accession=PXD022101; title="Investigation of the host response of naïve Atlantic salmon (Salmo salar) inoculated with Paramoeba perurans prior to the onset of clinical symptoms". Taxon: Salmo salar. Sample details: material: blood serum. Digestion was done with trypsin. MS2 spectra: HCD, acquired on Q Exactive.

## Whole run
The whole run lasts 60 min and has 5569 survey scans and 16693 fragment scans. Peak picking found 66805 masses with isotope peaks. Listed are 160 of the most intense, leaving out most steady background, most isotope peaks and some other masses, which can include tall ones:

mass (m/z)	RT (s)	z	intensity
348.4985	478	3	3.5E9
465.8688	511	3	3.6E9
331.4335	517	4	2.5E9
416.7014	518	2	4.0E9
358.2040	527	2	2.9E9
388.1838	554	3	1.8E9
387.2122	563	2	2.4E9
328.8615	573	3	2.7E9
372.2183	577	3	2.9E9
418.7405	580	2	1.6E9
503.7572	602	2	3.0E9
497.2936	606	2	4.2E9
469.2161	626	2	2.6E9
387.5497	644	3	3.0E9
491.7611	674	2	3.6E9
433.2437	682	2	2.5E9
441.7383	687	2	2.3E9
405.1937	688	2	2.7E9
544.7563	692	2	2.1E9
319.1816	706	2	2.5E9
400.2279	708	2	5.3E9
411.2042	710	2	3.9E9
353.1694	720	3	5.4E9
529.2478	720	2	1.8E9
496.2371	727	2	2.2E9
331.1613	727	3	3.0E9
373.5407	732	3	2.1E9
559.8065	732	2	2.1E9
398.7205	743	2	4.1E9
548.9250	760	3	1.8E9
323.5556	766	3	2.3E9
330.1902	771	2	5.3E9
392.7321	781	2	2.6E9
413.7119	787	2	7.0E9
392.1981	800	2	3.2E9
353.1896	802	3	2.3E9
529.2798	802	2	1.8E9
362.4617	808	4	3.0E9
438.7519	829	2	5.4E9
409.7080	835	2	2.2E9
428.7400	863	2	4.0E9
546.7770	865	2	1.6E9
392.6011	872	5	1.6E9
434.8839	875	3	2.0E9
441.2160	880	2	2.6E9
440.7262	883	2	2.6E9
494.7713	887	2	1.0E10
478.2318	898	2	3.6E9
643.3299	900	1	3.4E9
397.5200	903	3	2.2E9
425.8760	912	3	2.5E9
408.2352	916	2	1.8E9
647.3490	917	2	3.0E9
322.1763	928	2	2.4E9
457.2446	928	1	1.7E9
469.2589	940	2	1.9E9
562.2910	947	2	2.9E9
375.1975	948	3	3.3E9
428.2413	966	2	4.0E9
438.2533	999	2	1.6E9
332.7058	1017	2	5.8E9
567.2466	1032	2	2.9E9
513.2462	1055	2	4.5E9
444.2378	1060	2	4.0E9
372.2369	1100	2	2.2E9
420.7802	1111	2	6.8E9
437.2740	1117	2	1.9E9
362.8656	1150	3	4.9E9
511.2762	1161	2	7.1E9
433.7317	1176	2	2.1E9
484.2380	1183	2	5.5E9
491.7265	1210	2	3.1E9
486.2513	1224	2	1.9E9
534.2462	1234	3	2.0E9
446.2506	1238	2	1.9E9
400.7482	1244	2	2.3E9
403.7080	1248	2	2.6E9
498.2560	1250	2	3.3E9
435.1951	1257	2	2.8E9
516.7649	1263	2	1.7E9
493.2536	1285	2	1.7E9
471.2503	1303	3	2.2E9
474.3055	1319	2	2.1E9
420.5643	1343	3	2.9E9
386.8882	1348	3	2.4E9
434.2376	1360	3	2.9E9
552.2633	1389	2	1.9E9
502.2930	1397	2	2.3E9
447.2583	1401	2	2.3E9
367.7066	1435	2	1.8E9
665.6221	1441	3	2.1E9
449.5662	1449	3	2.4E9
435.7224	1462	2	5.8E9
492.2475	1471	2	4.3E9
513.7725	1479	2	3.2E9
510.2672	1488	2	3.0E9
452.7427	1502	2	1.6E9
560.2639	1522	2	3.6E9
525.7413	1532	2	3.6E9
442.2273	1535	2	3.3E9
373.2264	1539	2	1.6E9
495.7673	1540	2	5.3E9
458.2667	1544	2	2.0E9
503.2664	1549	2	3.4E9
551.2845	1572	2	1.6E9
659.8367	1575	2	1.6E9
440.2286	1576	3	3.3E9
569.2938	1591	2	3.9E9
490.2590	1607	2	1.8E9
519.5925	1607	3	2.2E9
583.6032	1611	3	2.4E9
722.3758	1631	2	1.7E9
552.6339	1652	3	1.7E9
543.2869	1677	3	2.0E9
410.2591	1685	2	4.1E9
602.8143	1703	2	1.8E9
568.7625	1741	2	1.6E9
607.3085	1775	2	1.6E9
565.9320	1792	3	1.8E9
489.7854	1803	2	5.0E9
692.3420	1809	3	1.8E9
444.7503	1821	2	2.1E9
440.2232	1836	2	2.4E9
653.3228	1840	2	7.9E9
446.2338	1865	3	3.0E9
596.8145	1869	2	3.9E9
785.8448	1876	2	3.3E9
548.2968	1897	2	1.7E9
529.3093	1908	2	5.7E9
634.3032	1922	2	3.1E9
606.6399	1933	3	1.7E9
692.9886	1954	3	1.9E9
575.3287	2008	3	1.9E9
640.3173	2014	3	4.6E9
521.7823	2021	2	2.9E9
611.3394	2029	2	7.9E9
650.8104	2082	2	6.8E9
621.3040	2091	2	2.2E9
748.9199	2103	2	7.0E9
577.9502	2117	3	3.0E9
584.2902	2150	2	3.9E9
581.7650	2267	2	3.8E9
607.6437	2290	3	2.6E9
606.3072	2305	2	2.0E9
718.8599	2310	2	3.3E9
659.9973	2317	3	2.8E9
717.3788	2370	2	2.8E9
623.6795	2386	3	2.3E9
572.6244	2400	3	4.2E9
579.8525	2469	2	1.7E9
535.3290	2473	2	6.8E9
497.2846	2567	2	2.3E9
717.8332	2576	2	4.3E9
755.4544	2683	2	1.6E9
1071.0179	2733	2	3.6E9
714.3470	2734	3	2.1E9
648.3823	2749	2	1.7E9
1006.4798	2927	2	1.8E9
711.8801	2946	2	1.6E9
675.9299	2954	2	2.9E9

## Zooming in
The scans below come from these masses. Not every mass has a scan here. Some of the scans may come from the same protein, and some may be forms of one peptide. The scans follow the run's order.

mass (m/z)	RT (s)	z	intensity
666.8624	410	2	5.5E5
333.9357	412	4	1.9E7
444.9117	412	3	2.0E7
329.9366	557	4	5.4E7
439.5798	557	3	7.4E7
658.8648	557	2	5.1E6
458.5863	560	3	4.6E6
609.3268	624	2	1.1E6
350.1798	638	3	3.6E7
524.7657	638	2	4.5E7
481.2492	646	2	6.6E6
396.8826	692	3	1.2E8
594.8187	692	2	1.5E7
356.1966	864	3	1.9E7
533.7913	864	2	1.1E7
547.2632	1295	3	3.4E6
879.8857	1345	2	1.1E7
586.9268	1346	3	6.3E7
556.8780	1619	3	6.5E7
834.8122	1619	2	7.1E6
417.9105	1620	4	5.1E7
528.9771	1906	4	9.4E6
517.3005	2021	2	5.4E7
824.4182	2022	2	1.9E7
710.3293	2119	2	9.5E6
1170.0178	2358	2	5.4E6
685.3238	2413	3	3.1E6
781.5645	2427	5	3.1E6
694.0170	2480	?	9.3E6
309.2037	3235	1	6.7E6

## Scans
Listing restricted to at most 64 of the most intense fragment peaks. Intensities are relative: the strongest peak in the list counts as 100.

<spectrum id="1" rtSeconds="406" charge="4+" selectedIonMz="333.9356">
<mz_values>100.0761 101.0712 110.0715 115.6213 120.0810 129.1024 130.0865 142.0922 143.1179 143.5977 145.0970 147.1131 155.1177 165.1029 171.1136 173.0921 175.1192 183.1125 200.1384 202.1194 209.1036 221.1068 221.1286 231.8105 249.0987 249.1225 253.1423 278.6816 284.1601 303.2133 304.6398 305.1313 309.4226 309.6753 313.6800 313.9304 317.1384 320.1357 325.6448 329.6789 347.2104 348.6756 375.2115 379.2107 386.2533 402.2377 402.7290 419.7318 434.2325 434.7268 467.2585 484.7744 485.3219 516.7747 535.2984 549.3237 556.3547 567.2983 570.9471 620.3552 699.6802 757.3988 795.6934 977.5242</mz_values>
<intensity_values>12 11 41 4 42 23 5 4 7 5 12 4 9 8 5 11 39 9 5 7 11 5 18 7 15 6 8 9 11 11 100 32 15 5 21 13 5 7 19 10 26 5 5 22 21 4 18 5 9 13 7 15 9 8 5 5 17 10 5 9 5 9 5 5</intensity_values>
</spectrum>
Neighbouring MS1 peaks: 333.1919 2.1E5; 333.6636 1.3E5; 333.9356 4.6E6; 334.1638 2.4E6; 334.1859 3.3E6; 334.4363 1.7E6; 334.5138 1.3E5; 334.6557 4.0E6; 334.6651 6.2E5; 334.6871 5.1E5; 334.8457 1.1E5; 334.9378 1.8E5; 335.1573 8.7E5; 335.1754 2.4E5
Matched peaks: y1 +R (175.1192), y2 +K (303.2133), y4 +VM(ox) (549.3237), y5 +A (620.3552), y6^2 +H (379.2107), y6^3 (253.1423), y8^2 +FQ (516.7747), y9^2 +T (567.2983), b2 +KA (200.1384), y2-NH3^2 (143.5977), y3-CH4SO (386.2533), y4-CH4SO (485.3219), y5-CH4SO (556.3547), y6-CH4SO^2 (347.2104), y7-NH3^2 (434.7268), y8-CH4SO^2 (484.7744), y9-CH4SO^2 (535.2984), b2-NH3 (183.1125), b3-NH3 (284.1601), b3-H2O^2 (142.0922), b6-NH3^2 (348.6756), prec-NH3^4 (329.6789), imm(Q) (101.0712), imm(H) (110.0715), imm(F) (120.0810)
Call: KATFQHAVM(ox)KR
Confidence: very high, 99%

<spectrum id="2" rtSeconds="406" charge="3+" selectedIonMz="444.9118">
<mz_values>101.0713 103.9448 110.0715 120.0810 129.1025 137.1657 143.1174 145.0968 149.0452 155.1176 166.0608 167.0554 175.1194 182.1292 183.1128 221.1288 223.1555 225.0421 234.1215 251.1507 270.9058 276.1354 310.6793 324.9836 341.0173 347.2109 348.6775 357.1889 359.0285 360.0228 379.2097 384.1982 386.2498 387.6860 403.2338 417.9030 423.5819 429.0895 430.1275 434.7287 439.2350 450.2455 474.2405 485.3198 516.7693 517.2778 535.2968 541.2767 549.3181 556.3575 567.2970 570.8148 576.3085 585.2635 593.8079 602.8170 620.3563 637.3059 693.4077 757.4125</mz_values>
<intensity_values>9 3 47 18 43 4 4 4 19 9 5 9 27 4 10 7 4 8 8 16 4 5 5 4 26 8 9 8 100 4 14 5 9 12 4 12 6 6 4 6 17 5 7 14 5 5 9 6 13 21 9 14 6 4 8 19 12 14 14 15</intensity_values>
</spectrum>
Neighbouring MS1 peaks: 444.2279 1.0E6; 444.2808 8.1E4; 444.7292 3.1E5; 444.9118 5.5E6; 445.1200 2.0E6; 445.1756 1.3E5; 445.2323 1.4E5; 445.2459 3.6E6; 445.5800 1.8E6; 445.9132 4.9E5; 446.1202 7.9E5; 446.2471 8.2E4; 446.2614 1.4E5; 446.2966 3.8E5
The same neutral mass as scan 1, at another charge and at about the same time. The peaks in common include scan 1's y1, y4, y5, y6^2, y8^2 and y9^2.
Matched peaks: y1 +R (175.1194), y3 +M(ox)K (450.2455), y4 +V (549.3181), y5 +A (620.3563), y5^2 (310.6793), y6 +H (757.4125), y6^2 (379.2097), y8^2 +FQ (516.7693), y9^2 +T (567.2970), y10^2 +A (602.8170), b5 (576.3085), b6^2 +H (357.1889), y3-CH4SO (386.2498), y4-CH4SO (485.3198), y5-CH4SO (556.3575), y6-CH4SO^2 (347.2109), y7-NH3^2 (434.7287), y9-CH4SO^2 (535.2968), y10-CH4SO^2 (570.8148), y10-H2O^2 (593.8079), b2-H2O (182.1292), b2-NH3 (183.1128), b6-NH3^2 (348.6775), b7-NH3^2 (384.1982), prec-NH3^3 (439.2350), imm(Q) (101.0713), imm(H) (110.0715), imm(F) (120.0810)
Call: KATFQHAVM(ox)KR
Confidence: very high, 99%

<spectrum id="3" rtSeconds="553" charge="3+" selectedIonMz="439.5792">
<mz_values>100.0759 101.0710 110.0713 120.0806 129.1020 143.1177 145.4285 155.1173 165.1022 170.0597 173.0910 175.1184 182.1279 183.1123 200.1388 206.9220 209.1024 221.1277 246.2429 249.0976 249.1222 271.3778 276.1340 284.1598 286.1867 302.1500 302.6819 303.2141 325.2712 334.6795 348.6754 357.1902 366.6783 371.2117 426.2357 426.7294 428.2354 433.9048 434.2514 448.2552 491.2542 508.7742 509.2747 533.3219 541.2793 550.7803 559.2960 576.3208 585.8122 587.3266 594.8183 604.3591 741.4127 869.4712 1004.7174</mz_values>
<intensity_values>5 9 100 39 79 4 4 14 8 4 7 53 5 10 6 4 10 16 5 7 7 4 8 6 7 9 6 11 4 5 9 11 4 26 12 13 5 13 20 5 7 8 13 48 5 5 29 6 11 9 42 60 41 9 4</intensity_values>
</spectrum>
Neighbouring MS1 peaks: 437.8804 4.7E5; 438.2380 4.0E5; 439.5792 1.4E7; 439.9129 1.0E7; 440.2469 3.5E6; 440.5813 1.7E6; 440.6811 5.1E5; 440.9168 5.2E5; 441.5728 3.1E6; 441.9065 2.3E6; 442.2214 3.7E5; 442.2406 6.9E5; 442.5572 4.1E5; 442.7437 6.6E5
Compared with scan 1, this peptide measures about 16.00 Da lighter. Shared peaks include scan 1's b2, y1 and y2. Shifted by that mass, divided by the ion's charge: scan 1's y4 to 533.3219, y5 to 604.3591, y6^2 to 371.2117, y8^2 to 508.7742, y9^2 to 559.2960.
Matched peaks: y1 +R (175.1184), y2 +K (303.2141), y3 +M (434.2514), y4 +V (533.3219), y5 +A (604.3591), y5^2 (302.6819), y6 +H (741.4127), y6^2 (371.2117), y7 +Q (869.4712), y8^2 +F (508.7742), y9^2 +T (559.2960), y10^2 +A (594.8183), b2 +KA (200.1388), b4 +TF (448.2552), b5 +Q (576.3208), b6^2 +H (357.1902), y2-NH3 (286.1867), y5-NH3 (587.3266), y7-NH3^2 (426.7294), y9-NH3^2 (550.7803), y10-H2O^2 (585.8122), b2-H2O (182.1279), b2-NH3 (183.1123), b3-NH3 (284.1598), b6-NH3^2 (348.6754), prec-NH3^3 (433.9048), internal AT (173.0910), internal HA (209.1024), internal TF-CO (221.1277), internal TF (249.1222), internal FQ (276.1340), internal AVM (302.1500), imm(Q) (101.0710), imm(H) (110.0713), imm(F) (120.0806)
Call: KATFQHAVMKR
Confidence: very high, 99%

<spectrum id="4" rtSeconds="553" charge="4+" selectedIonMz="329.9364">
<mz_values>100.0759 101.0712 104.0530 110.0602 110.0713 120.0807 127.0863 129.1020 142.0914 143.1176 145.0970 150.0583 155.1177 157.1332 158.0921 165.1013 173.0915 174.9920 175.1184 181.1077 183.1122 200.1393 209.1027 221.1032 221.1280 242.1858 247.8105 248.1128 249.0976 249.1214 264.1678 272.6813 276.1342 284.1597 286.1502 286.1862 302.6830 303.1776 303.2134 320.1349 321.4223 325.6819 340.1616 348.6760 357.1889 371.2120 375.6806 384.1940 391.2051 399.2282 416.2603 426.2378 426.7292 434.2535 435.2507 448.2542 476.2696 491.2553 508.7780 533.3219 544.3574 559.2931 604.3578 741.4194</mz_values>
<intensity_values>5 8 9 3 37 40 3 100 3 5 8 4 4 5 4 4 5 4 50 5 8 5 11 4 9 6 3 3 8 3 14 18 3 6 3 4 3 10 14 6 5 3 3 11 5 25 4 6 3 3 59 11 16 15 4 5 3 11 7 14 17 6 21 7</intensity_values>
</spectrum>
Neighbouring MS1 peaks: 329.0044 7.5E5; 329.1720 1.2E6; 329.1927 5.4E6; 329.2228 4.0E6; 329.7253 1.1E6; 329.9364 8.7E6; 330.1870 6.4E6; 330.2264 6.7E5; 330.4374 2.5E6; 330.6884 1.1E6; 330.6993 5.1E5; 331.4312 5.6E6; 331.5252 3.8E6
The same neutral mass as scan 3, at another charge and at about the same time. The peaks in common include that scan's y2, y3, y4, y5, y5^2, y6, y6^2 and y8^2.
Matched peaks: y1 +R (175.1184), y2 +K (303.2134), y3 +M (434.2535), y4 +V (533.3219), y5 +A (604.3578), y5^2 (302.6830), y6 +H (741.4194), y6^2 (371.2120), y6^3 (247.8105), y8^2 +FQ (508.7780), b2 +KA (200.1393), b4 +TF (448.2542), b6^2 +QH (357.1889), y1-NH3 (158.0921), y2-NH3 (286.1862), y7-NH3^2 (426.7292), b2-NH3 (183.1122), b3-NH3 (284.1597), b3-H2O^2 (142.0914), b6-NH3^2 (348.6760), b7-NH3^2 (384.1940), prec-NH3^4 (325.6819), internal AT-CO (145.0970), internal AT (173.0915), internal HA-CO (181.1077), internal HA (209.1027), internal TF-CO (221.1280), internal TF (249.1214), internal FQ (276.1342), imm(Q) (101.0712), imm(M) (104.0530), imm(H) (110.0713), imm(F) (120.0807)
Call: KATFQHAVMKR
Confidence: very high, 99%

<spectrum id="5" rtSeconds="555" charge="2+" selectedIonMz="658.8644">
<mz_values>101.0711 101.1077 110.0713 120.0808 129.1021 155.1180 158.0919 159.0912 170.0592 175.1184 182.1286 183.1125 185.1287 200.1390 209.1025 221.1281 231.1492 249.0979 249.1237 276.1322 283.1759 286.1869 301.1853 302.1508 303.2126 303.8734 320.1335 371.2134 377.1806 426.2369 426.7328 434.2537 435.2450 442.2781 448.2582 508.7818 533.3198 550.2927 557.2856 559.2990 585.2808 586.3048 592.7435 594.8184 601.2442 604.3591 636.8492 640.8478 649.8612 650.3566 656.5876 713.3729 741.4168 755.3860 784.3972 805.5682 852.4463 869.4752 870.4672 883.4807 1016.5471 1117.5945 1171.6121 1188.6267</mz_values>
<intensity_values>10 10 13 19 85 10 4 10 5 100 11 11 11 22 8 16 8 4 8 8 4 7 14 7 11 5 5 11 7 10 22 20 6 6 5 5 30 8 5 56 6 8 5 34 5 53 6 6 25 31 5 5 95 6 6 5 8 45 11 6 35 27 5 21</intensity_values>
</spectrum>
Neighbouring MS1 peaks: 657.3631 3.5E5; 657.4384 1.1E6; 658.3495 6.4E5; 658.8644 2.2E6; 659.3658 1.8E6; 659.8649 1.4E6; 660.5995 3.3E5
Same neutral mass as scan 3, in a different charge state and at about the same time. The peaks in common include that scan's y4, y5, y6, y6^2, y7, y8^2, y9^2 and y10^2.
Matched peaks: y1 +R (175.1184), y2 +K (303.2126), y3 +M (434.2537), y4 +V (533.3198), y5 +A (604.3591), y6 +H (741.4168), y6^2 (371.2134), y7 +Q (869.4752), y7^2 (435.2450), y8 +F (1016.5471), y8^2 (508.7818), y9 +T (1117.5945), y9^2 (559.2990), y10 +A (1188.6267), y10^2 (594.8184), b2 +KA (200.1390), b3 +T (301.1853), b4 +F (448.2582), b6 +QH (713.3729), b7 +A (784.3972), b8 +V (883.4807), y1-NH3 (158.0919), y2-NH3 (286.1869), y7-NH3 (852.4463), y7-NH3^2 (426.7328), y9-H2O^2 (550.2927), y10-NH3 (1171.6121), y10-NH3^2 (586.3048), b2-H2O (182.1286), b2-NH3 (183.1125), b3-H2O (283.1759), a1 (101.1077), prec-H2O^2 (649.8612), prec-NH3^2 (650.3566), internal HA (209.1025), internal TF-CO (221.1281), internal TF (249.1237), internal FQ (276.1322), internal AVM (302.1508), internal TFQ (377.1806), imm(Q) (101.0711), imm(H) (110.0713), imm(F) (120.0808)
Call: KATFQHAVMKR
Confidence: very high, 99%

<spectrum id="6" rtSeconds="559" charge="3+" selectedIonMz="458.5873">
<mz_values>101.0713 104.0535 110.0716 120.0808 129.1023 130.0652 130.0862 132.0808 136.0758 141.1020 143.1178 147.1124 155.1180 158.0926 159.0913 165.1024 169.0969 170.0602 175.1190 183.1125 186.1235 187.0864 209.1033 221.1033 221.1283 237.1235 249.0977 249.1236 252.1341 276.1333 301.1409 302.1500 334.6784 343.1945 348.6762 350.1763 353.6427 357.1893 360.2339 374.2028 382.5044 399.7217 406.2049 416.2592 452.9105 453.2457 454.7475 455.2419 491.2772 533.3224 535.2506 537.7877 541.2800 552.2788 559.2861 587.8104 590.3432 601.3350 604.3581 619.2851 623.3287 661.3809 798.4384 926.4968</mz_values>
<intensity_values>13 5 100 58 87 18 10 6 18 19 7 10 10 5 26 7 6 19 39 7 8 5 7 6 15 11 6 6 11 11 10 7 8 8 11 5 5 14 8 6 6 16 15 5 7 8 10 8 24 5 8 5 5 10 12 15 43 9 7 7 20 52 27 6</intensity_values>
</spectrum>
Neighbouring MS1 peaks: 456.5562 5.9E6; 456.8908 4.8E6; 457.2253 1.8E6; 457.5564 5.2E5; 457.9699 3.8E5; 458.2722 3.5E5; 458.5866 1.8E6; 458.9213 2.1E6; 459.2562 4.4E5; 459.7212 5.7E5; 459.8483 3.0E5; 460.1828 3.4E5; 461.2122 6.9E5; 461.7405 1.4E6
Relative to scan 4, the neutral mass is about 57.02 Da heavier. The peaks in common include scan 4's b6^2 and y1. Shifted by that mass: that scan's y2 to 360.2339, y3 to 491.2772, y4 to 590.3432, y5 to 661.3809, y6 to 798.4384.
Matched peaks: y1 +R (175.1190), y2 +K(cam) (360.2339), y3 +M (491.2772), y4 +V (590.3432), y5 +A (661.3809), y6 +H (798.4384), y6^2 (399.7217), y7 +Q (926.4968), y9^2 +TF (587.8104), y10^2 +A (623.3287), b6^2 (357.1893), y1-NH3 (158.0926), y7-NH3^2 (455.2419), b2-NH3 (183.1125), b5-NH3 (559.2861), b6-NH3^2 (348.6762), prec-NH3^3 (452.9105), internal HA (209.1033), internal TF-CO (221.1283), internal TF (249.1236), internal FQ (276.1333), internal AVM (302.1500), imm(Q) (101.0713), imm(M) (104.0535), imm(H) (110.0716), imm(F) (120.0808), prec-NH3^3 13C (453.2457)
Call: KATFQHAVMK(cam)R
Confidence: moderate, 75%
Also possible: anything else - very low, 25%

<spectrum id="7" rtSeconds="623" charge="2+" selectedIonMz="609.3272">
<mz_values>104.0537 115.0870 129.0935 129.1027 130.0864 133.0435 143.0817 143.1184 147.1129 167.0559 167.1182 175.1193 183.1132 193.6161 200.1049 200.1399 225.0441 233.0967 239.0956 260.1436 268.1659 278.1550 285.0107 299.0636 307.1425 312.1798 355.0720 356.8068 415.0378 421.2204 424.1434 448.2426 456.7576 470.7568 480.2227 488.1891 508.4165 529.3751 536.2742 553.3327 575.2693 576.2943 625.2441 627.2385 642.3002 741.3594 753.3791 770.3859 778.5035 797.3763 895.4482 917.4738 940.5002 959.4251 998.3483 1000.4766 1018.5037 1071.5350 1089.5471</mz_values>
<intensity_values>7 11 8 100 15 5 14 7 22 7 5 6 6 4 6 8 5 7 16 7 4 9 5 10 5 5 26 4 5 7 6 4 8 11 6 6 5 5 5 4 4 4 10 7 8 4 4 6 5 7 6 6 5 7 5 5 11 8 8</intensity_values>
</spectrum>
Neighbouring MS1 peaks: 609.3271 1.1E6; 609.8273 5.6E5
Against scan 5, this peptide measures about 99.07 Da lighter. Shared peaks include scan 5's b2. Shifted by that mass: that scan's y8 to 917.4738 (y7 here), y9 to 1018.5037 (y8 here), y10 to 1089.5471 (y9 here).
Matched peaks: y1 +K (147.1129), y2 +M (278.1550), y7 (917.4738), y8 +T (1018.5037), y9 +A (1089.5471), b2 +KA (200.1399), b6 (770.3859), b7^2 +A (421.2204), b8 +V (940.5002), b8^2 (470.7568), b9 +M (1071.5350), b9^2 (536.2742), y1-H2O (129.1027), y1-NH3 (130.0864), y2-H2O (260.1436), b2-NH3 (183.1132), b6-NH3 (753.3791), imm(M) (104.0537)
Call: KATFQH(cam)AVMK
Confidence: moderate, 70%
Also possible: anything else - very low, 30%

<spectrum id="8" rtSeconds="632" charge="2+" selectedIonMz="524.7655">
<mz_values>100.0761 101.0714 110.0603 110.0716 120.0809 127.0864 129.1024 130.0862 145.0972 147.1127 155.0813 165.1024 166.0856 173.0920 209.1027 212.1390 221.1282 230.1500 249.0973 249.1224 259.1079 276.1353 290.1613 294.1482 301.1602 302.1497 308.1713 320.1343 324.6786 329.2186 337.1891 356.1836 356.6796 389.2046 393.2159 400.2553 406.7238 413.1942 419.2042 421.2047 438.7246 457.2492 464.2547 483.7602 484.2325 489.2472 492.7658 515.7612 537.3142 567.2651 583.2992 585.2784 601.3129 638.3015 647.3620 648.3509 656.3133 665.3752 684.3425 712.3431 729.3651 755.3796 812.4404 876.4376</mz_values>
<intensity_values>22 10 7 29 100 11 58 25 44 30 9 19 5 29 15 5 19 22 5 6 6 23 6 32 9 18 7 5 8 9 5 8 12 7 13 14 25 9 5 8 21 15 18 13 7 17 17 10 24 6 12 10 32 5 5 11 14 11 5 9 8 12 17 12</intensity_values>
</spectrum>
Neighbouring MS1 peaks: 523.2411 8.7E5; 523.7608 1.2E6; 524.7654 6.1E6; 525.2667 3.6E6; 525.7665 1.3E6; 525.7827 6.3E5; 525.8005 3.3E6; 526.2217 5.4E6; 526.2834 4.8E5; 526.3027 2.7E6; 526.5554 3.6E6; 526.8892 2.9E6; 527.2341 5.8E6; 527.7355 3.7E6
Matched peaks: y1 +K (147.1127), y2 +M(ox) (294.1482), y3 +V (393.2159), y4 +A (464.2547), y5 +H (601.3129), y5^2 (301.1602), y6 +Q (729.3651), y7 +F (876.4376), y7^2 (438.7246), y8^2 +T (489.2472), b2 +AT (173.0920), b5 +FQH (585.2784), b6 +A (656.3133), b7 +V (755.3796), y1-H2O (129.1024), y1-NH3 (130.0862), y2-CH4SO (230.1500), y2-H2O (276.1353), y3-CH4SO (329.2186), y4-CH4SO (400.2553), y5-CH4SO (537.3142), y6-CH4SO (665.3752), y6-NH3 (712.3431), y6-NH3^2 (356.6796), y7-CH4SO (812.4404), y7-CH4SO^2 (406.7238), y8-CH4SO^2 (457.2492), b2-H2O (155.0813), b3-H2O (302.1497), b5-H2O (567.2651), b6-H2O (638.3015), a2 (145.0972), prec-CH4SO^2 (492.7658), prec-H2O^2 (515.7612), internal HA (209.1027), internal TF-CO (221.1282), internal TF (249.1224), internal HAV (308.1713), internal FQH (413.1942), internal FQHA (484.2325), imm(Q) (101.0714), imm(H) (110.0716), imm(F) (120.0809)
Call: ATFQHAVM(ox)K
Confidence: very high, 99%

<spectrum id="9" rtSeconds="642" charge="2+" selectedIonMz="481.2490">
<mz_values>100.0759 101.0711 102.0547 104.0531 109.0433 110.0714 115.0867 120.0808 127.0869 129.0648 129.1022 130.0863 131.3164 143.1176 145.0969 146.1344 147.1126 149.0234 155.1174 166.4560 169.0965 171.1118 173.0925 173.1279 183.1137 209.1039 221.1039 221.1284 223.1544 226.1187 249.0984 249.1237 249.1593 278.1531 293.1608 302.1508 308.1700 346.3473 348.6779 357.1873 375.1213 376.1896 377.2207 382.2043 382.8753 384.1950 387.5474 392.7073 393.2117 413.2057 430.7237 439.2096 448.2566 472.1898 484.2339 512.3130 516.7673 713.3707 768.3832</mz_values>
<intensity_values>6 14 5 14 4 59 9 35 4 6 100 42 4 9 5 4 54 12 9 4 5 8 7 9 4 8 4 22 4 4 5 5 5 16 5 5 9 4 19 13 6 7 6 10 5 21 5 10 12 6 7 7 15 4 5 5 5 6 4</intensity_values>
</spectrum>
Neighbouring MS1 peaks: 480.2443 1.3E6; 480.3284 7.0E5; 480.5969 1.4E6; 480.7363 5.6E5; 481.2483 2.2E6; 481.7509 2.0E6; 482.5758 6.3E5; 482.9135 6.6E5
Matched peaks: y1 +K (147.1126), y2 +M (278.1531), y3 +V (377.2207), y4 +A (448.2566), y5^2 +H (293.1608), y6 +Q (713.3707), y6^2 (357.1873), y7^2 +F (430.7237), b2 +TF (249.1237), y1-H2O (129.1022), y1-NH3 (130.0863), y6-NH3^2 (348.6779), a2 (221.1284), internal AV-CO (143.1176), internal AV (171.1118), internal HA (209.1039), internal AVM (302.1508), internal HAV (308.1700), internal HAVM (439.2096), imm(Q) (101.0711), imm(M) (104.0531), imm(H) (110.0714), imm(F) (120.0808)
Call: TFQHAVMK
Confidence: very high, 99%

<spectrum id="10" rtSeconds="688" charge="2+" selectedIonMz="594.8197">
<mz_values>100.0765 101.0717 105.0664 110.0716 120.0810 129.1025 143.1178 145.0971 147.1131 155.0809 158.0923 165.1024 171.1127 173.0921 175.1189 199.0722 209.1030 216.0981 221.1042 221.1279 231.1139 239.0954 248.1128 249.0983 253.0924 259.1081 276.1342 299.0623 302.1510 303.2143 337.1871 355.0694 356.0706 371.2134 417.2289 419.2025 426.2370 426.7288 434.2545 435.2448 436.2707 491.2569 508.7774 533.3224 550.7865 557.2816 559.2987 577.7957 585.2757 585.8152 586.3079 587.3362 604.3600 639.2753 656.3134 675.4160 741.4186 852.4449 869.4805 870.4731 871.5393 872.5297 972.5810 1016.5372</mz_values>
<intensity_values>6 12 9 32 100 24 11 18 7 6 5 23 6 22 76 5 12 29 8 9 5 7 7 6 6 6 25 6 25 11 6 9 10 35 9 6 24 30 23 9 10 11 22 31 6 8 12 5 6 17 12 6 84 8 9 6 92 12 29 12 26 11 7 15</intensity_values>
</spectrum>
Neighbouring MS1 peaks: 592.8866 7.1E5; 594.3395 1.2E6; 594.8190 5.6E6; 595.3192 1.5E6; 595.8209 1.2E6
Relative to scan 5, the neutral mass is about 128.09 Da lighter. Recurring here: scan 5's y5, y6, y6^2, y7, y7^2, y8, y8^2 and y9^2. Shifted by that mass: scan 5's b3 to 173.0921 (b2 here), b6 to 585.2757 (b5 here), b7 to 656.3134 (b6 here).
Matched peaks: y1 +R (175.1189), y2 +K (303.2143), y3 +M (434.2545), y4 +V (533.3224), y5 +A (604.3600), y6 +H (741.4186), y6^2 (371.2134), y7 +Q (869.4805), y7^2 (435.2448), y8 +F (1016.5372), y8^2 (508.7774), y9^2 +T (559.2987), b2 +AT (173.0921), b5 +FQH (585.2757), b6 +A (656.3134), y1-NH3 (158.0923), y3-NH3 (417.2289), y5-NH3 (587.3362), y7-NH3 (852.4449), y7-NH3^2 (426.7288), y9-NH3^2 (550.7865), b2-H2O (155.0809), b3-H2O (302.1510), a2 (145.0971), a5 (557.2816), prec-H2O^2 (585.8152), prec-NH3^2 (586.3079), internal AV-CO (143.1178), internal AV (171.1127), internal HA (209.1030), internal VM (231.1139), internal FQ (276.1342), imm(Q) (101.0717), imm(H) (110.0716), imm(F) (120.0810)
Call: ATFQHAVMKR
Confidence: very high, 99%

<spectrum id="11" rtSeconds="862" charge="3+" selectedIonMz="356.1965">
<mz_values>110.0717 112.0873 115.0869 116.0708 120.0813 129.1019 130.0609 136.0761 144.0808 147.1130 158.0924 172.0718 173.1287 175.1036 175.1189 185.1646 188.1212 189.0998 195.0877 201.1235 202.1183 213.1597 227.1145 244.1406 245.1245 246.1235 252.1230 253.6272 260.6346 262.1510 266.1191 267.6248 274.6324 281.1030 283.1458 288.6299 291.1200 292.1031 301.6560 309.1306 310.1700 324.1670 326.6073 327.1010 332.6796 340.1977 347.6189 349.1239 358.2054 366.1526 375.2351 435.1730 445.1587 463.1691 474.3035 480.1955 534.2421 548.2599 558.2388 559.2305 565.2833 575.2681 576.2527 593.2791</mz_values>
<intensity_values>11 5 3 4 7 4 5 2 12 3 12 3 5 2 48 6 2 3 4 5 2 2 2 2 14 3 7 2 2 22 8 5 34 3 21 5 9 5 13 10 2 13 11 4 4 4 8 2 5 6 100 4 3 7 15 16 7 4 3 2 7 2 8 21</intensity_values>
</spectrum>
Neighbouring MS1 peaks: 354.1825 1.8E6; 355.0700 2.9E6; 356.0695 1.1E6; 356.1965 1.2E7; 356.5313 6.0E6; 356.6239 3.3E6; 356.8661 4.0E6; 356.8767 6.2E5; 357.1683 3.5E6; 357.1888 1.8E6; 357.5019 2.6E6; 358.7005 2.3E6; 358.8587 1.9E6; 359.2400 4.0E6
Matched peaks: y1 +R (175.1189), y2 +S (262.1510), y3 +L (375.2351), y3^2 (188.1212), y4 +V (474.3035), b2 +GN (172.0718), b3 +H (309.1306), b4 +G (366.1526), b5 +N (480.1955), b6 +L (593.2791), y1-NH3 (158.0924), y2-H2O (244.1406), y2-NH3 (245.1245), y3-NH3 (358.2054), b3-H2O (291.1200), b3-NH3 (292.1031), b4-NH3 (349.1239), b5-NH3 (463.1691), b6-H2O (575.2681), b6-NH3 (576.2527), b6-NH3^2 (288.6299), a6 (565.2833), internal LS-CO (173.1287), internal LV-CO (185.1646), internal HG (195.0877), internal LS (201.1235), internal LV (213.1597), imm(H) (110.0717), imm(R-NH3) (112.0873)
Call: GNHGNLVLSR
Confidence: very high, 99%

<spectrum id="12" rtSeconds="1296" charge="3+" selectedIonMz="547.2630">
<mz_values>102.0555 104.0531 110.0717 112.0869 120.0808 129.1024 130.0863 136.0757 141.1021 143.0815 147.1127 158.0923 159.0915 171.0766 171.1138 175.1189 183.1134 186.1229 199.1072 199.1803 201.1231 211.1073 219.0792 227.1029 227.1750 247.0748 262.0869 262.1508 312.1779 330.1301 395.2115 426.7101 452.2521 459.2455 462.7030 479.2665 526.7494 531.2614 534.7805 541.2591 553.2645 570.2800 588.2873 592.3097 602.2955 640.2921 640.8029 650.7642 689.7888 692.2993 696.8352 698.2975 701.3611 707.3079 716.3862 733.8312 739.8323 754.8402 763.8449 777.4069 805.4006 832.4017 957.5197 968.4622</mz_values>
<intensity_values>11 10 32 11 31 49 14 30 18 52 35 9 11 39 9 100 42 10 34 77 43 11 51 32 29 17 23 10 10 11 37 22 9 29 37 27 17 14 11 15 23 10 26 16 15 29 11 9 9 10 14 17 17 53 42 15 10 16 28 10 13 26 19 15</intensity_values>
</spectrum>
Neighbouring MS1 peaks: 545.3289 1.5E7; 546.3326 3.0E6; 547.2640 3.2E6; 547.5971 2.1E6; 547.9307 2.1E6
Matched peaks: nothing assigned
Call: unidentified

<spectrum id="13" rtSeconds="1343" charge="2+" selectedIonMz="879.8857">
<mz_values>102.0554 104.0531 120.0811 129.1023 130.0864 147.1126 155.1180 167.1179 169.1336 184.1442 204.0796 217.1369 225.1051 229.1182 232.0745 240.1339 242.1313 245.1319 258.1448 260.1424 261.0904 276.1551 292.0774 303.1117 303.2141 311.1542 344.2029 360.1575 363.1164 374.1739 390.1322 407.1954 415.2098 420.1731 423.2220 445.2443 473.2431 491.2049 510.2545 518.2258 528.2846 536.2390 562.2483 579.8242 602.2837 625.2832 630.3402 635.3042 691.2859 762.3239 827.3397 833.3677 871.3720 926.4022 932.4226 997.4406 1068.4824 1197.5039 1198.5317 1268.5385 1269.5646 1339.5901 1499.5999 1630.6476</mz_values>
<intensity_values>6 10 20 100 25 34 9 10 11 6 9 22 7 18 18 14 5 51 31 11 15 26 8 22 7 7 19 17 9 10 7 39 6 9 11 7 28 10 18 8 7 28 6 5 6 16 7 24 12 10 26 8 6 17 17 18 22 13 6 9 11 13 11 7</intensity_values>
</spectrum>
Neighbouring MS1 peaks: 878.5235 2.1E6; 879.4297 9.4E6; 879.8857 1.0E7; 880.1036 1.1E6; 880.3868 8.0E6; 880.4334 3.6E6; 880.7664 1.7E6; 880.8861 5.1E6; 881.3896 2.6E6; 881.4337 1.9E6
Matched peaks: y1 +K (147.1126), y2 +E (276.1551), y3 +F (423.2220), y4 +S (510.2545), y5 +D (625.2832), y7 +SD (827.3397), y8 +V (926.4022), y9 +A (997.4406), y10 +A (1068.4824), y11 +E (1197.5039), y13 +AA (1339.5901), y15 +MC(cam) (1630.6476), b2 +KM (260.1424), b3 +C(cam) (420.1731), b4 +A (491.2049), b5 +A (562.2483), b6 +E (691.2859), b7 +A (762.3239), b8 +A (833.3677), b9 +V (932.4226), y1-H2O (129.1023), y1-NH3 (130.0864), y2-H2O (258.1448), b2-H2O (242.1313), prec-NH3^2 (871.3720), internal C(cam)AA (303.1117), internal MC(cam)A (363.1164), imm(E) (102.0554), imm(M) (104.0531), imm(F) (120.0811)
Call: KMC(cam)AAEAAVSDDSFEK
Confidence: very high, 99%

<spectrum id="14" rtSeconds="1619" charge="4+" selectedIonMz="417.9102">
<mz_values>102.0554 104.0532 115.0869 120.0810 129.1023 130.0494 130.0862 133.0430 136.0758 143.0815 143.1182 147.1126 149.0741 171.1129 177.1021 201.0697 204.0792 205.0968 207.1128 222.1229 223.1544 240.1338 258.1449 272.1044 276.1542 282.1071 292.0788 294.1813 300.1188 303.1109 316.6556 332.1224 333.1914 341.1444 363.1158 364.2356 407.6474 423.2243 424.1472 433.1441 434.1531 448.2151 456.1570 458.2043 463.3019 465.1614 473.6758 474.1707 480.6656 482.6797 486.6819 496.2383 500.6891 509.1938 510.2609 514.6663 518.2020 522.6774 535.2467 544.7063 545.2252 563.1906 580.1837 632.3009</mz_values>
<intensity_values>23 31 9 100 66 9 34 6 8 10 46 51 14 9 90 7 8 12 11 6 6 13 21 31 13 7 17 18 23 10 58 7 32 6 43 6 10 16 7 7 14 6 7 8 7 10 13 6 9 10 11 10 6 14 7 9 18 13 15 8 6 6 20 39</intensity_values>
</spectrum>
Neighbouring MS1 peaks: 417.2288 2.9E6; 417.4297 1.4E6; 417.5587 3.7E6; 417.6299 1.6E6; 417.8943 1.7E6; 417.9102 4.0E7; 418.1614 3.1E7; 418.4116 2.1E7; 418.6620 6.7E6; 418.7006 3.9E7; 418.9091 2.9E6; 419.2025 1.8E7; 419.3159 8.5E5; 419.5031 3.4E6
Against scan 13, this peptide measures about 90.15 Da lighter. The peaks in common include that scan's y1, y2, y3 and y4.
Matched peaks: y1 +K (147.1126), y2 +E (276.1542), y3 +F (423.2243), y4 +S (510.2609), y5^2 +D(ca) (332.1224), y7^2 +SD (433.1441), y8^2 +V (482.6797), y9^2 +A (518.2020), b2 +MC(cam) (292.0788), b3 +A (363.1158), b4 +A (434.1531), b5 +E (563.1906), y1-H2O (129.1023), y1-NH3 (130.0862), y2-H2O (258.1449), y7-H2O^2 (424.1472), y8-H2O^2 (473.6758), y8-NH3^2 (474.1707), y9-H2O^2 (509.1938), y10-H2O^2 (544.7063), internal C(cam)AA (303.1109), imm(E) (102.0554), imm(M) (104.0532), imm(F) (120.0810), imm(C(cam)) (133.0430)
Call: MC(cam)AAEAAVSDDSFEK with a calcium ion in place of two protons (+37.947 Da) (unlocalised)
Confidence: high, 90%

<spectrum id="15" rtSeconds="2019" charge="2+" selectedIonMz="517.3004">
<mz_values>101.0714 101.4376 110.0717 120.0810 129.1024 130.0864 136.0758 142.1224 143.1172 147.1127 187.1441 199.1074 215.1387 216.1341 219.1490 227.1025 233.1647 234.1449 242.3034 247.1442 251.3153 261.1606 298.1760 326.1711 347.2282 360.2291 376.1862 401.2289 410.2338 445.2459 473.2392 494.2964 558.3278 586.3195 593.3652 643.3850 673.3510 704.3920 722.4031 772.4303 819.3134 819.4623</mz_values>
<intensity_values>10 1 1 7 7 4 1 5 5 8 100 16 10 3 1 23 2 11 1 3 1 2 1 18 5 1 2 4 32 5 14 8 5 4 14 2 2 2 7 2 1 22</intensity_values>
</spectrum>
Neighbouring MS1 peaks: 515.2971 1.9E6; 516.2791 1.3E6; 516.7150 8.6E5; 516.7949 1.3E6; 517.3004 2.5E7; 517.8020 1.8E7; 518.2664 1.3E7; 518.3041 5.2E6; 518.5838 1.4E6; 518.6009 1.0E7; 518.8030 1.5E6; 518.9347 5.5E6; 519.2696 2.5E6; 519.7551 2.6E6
Matched peaks: y1 +K (147.1127), y2 +S (234.1449), y3 +I (347.2282), y4 +F (494.2964), y5 +V (593.3652), y6 +E (722.4031), y7 +P (819.4623), y7^2 (410.2338), b2 +TI (215.1387), y1-H2O (129.1024), y1-NH3 (130.0864), y2-H2O (216.1341), y6-H2O (704.3920), y7-H2O^2 (401.2289), a2 (187.1441), internal PE-CO (199.1074), internal VF-CO (219.1490), internal PE (227.1025), internal FI-CO (233.1647), internal VF (247.1442), internal FI (261.1606), internal PEV (326.1711), internal VFI (360.2291), internal EVF (376.1862), internal PEVF (473.2392), internal PEVFI (586.3195), internal PEVFIS (673.3510), imm(F) (120.0810)
Call: TIPEVFISK
Confidence: very high, 99%

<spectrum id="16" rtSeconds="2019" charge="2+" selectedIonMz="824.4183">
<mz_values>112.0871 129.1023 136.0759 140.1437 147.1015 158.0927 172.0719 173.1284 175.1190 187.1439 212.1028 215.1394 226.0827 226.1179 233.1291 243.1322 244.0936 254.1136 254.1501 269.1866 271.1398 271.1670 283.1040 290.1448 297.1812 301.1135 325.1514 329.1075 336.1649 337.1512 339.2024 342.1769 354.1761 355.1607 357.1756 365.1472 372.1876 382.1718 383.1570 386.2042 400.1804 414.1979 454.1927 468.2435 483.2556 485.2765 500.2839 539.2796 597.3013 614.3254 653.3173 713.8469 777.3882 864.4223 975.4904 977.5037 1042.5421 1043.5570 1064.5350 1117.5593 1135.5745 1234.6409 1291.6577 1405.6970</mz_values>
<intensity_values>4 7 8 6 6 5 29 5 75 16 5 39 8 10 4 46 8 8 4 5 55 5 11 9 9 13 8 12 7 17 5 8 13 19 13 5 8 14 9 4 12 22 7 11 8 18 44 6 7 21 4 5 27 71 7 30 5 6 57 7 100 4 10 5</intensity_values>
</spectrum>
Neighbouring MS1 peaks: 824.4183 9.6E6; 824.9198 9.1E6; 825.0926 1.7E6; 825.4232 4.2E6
Matched peaks: y1 +R (175.1190), y2 +D (290.1448), y4 +PI (500.2839), y5 +N (614.3254), y6 +Y (777.3882), y7 +S (864.4223), y8 +L (977.5037), y9 +S (1064.5350), y10 +A (1135.5745), y11 +V (1234.6409), y12 +G (1291.6577), y13 +N (1405.6970), b2 +IE (243.1322), b3 +N (357.1756), b4 +G (414.1979), y1-NH3 (158.0927), y3-NH3 (386.2042), y4-NH3 (483.2556), y5-NH3 (597.3013), y10-H2O (1117.5593), b7-H2O (653.3173), a2 (215.1394), internal NG (172.0719), internal NP (212.1028), internal EN-H2O (226.0827), internal EN (244.0936), internal NGV (271.1398), internal ENG-H2O (283.1040), internal ENG (301.1135), internal NGVA (342.1769), internal SYN (365.1472), internal ENGV (400.1804), imm(R-NH3) (112.0871), imm(Y) (136.0759)
Call: IENGVASLSYNPIDR
Confidence: very high, 99%

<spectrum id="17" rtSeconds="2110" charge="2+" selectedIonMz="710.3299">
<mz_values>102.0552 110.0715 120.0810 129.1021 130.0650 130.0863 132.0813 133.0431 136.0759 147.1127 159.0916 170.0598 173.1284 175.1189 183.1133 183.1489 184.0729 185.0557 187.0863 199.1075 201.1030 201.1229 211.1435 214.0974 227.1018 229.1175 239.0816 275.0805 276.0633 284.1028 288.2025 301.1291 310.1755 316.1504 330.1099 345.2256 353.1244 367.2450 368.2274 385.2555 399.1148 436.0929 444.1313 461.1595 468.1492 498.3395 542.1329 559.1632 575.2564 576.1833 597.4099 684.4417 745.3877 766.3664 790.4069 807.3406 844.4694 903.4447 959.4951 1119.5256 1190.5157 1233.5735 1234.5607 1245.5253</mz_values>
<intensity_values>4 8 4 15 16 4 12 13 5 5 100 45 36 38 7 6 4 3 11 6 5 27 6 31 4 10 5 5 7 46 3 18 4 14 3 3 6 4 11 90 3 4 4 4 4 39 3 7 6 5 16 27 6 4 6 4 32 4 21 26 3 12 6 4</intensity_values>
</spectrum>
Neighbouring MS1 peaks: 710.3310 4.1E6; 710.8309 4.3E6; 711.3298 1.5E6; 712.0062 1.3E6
Matched peaks: y1 +R (175.1189), y2 +L (288.2025), y3 +P (385.2555), y4 +L (498.3395), y5 +V (597.4099), y6 +S (684.4417), y7 +C(cam) (844.4694), y8 +D (959.4951), y9 +C(cam) (1119.5256), y10 +N (1233.5735), b2 +WN (301.1291), b3 +C(cam) (461.1595), b4 +D (576.1833), y3-H2O (367.2450), y3-NH3 (368.2274), b2-NH3 (284.1028), b3-NH3 (444.1313), b4-NH3 (559.1632), internal LP-CO (183.1489), internal LP (211.1435), internal NC(cam) (275.0805), internal C(cam)D (276.0633), internal C(cam)DC(cam) (436.0929), imm(C(cam)) (133.0431), imm(W) (159.0916)
Call: WNC(cam)DC(cam)SVLPLR
Confidence: very high, 99%

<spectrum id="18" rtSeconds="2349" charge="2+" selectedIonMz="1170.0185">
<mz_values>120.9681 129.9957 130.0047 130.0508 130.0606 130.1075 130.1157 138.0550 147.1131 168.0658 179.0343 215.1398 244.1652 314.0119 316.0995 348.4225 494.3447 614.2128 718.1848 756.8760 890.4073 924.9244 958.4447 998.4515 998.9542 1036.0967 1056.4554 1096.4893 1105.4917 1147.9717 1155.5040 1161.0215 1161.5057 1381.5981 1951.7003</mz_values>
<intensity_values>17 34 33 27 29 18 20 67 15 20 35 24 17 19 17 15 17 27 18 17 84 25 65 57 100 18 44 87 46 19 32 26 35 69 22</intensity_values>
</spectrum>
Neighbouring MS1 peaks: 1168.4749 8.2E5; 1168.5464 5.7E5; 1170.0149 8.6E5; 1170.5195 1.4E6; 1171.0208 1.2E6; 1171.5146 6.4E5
Matched peaks: nothing assigned
Call: no confident match

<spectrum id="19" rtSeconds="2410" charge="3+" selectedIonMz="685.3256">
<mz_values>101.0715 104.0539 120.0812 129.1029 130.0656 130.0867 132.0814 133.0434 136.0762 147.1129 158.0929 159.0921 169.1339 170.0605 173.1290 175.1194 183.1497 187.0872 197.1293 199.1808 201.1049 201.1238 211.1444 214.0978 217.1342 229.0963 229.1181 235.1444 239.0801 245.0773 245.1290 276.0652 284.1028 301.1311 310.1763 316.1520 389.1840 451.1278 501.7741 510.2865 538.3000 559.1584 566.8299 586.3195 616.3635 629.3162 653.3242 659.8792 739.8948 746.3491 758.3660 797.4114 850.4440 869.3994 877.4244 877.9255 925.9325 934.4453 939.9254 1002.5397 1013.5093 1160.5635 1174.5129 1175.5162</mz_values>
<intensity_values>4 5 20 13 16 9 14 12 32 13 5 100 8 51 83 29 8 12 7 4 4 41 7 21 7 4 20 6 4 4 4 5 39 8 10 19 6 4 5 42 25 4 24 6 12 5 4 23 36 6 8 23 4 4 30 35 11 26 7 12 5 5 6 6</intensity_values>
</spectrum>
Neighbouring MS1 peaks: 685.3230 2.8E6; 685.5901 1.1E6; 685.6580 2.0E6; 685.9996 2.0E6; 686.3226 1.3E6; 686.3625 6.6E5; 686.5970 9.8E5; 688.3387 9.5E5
Matched peaks: y1 +R (175.1194), y4 +YSL (538.3000), y5 +D (653.3242), y8^2 +PLR (510.2865), y9^2 +L (566.8299), y10^2 +V (616.3635), y11^2 +S (659.8792), y12^2 +C(cam) (739.8948), y13^2 +D (797.4114), y14^2 +C(cam) (877.4244), y15^2 +N (934.4453), b2 +WN (301.1311), y1-NH3 (158.0929), y8-NH3 (1002.5397), y8-NH3^2 (501.7741), y15-NH3^2 (925.9325), b2-NH3 (284.1028), b4-NH3 (559.1584), internal SL-CO (173.1290), internal LP-CO (183.1497), internal SL (201.1238), internal LP (211.1444), internal C(cam)D (276.0652), imm(C(cam)) (133.0434), imm(Y) (136.0762), imm(W) (159.0921), y14^2 13C (877.9255)
Call: WNC(cam)DC(cam)SVLPLRDYSLR
Confidence: very high, 99%

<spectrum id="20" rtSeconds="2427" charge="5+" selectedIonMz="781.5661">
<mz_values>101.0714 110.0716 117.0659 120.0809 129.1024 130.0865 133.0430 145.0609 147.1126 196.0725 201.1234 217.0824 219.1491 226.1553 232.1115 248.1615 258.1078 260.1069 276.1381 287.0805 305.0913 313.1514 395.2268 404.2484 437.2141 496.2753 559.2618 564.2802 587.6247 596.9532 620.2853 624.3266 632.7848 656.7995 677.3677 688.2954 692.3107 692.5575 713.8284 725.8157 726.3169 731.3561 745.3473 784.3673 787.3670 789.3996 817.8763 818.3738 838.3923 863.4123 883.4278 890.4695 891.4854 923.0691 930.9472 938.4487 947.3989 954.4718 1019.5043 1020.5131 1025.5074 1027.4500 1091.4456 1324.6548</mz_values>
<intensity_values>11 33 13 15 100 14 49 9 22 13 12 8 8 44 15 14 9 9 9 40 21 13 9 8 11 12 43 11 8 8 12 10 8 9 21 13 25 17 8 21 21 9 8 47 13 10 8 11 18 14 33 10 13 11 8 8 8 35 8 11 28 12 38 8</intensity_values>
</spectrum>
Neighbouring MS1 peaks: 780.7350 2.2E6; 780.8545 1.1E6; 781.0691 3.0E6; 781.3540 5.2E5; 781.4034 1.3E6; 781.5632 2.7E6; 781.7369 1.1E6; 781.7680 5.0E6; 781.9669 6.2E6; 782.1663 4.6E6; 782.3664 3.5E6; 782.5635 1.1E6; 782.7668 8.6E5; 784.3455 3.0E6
Matched peaks: y1 +K (147.1126), y2 +T (248.1615), y3 +F (395.2268), y4 +T (496.2753), y5 +Q (624.3266), y6 +C(cam) (784.3673), y7 +V (883.4278), y8 +A (954.4718), y9 +A (1025.5074), y12 +ADI (1324.6548), y13^2 +H (731.3561), y23^3 (863.4123), y25^3 +PK (938.4487), b2 +GS (145.0609), b3 +C(cam) (305.0913), b10 (1091.4456), y1-H2O (129.1024), y1-NH3 (130.0865), b3-H2O (287.0805), b10-CH4SO (1027.4500), a2 (117.0659), internal DIHA (437.2141), imm(Q) (101.0714), imm(H) (110.0716), imm(F) (120.0809), imm(C(cam)) (133.0430)
Call: GSC(cam)VEAM(ox)KPDPKPDGLSEHYDIHADIAAVC(cam)QTFTK
Confidence: high, 90%

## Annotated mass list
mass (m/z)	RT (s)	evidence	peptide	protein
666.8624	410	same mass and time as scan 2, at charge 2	KATFQHAVM(ox)KR	alb1
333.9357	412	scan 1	KATFQHAVM(ox)KR	alb1
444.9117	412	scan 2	KATFQHAVM(ox)KR	alb1
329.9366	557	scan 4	KATFQHAVMKR	alb1
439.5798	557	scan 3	KATFQHAVMKR	alb1
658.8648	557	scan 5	KATFQHAVMKR	alb1
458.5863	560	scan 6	KATFQHAVMK(cam)R (uncertain)	alb1, if the peptide is right
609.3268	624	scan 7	KATFQH(cam)AVMK (uncertain)	alb1, if the peptide is right
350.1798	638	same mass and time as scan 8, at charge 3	ATFQHAVM(ox)K	alb1
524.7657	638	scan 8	ATFQHAVM(ox)K	alb1
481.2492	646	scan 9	TFQHAVMK	alb1
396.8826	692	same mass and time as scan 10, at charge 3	ATFQHAVMKR	alb1
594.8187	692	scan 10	ATFQHAVMKR	alb1
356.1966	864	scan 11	GNHGNLVLSR	si:ch211-194m7.8
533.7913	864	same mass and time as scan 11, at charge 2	GNHGNLVLSR	si:ch211-194m7.8
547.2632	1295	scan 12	no label	-
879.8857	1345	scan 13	KMC(cam)AAEAAVSDDSFEK	alb1
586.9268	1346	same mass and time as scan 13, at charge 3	KMC(cam)AAEAAVSDDSFEK	alb1
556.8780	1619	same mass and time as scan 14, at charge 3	MC(cam)AAEAAVSDDSFEK plus a calcium ion in place of two protons (+37.947 Da), site not determined	alb1
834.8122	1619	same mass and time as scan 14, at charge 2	MC(cam)AAEAAVSDDSFEK with a calcium ion in place of two protons (+37.947 Da); the site is not settled	alb1
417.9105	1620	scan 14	MC(cam)AAEAAVSDDSFEK + a calcium ion in place of two protons (+37.947 Da) (site open)	alb1
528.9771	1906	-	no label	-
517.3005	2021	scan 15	TIPEVFISK	si:ch211-194m7.8
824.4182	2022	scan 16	IENGVASLSYNPIDR	si:ch211-194m7.8
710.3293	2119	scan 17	WNC(cam)DC(cam)SVLPLR	Insulin-like growth factor-binding protein complex acid labile subunit (A0A1S3S5X3)
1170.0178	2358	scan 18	no label	-
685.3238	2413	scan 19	WNC(cam)DC(cam)SVLPLRDYSLR	Insulin-like growth factor-binding protein complex acid labile subunit (A0A1S3S5X3)
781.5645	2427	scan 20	GSC(cam)VEAM(ox)KPDPKPDGLSEHYDIHADIAAVC(cam)QTFTK	alb1
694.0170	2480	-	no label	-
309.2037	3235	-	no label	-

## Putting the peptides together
- Scans 1, 2, 3, 4, 5, 8, 9, 10, 13, 14 and 20: 7 peptides of Albumin 1 (alb1, P21848). These scans cover residues 200-210, 307-341 and 412-427 of its 608 residues. Scans 6 and 7 may belong here too.
- Scans 11, 15 and 16: 3 peptides of Olfactomedin-4 (si:ch211-194m7.8, A0A1S3KM81). These scans cover residues 173-181, 352-361 and 427-441 of its 458 residues.
- Scans 17 and 19: 2 peptides of Insulin-like growth factor-binding protein complex acid labile subunit (LOC106607361, A0A1S3S5X3). These scans cover residues 533-548 of its 600 residues.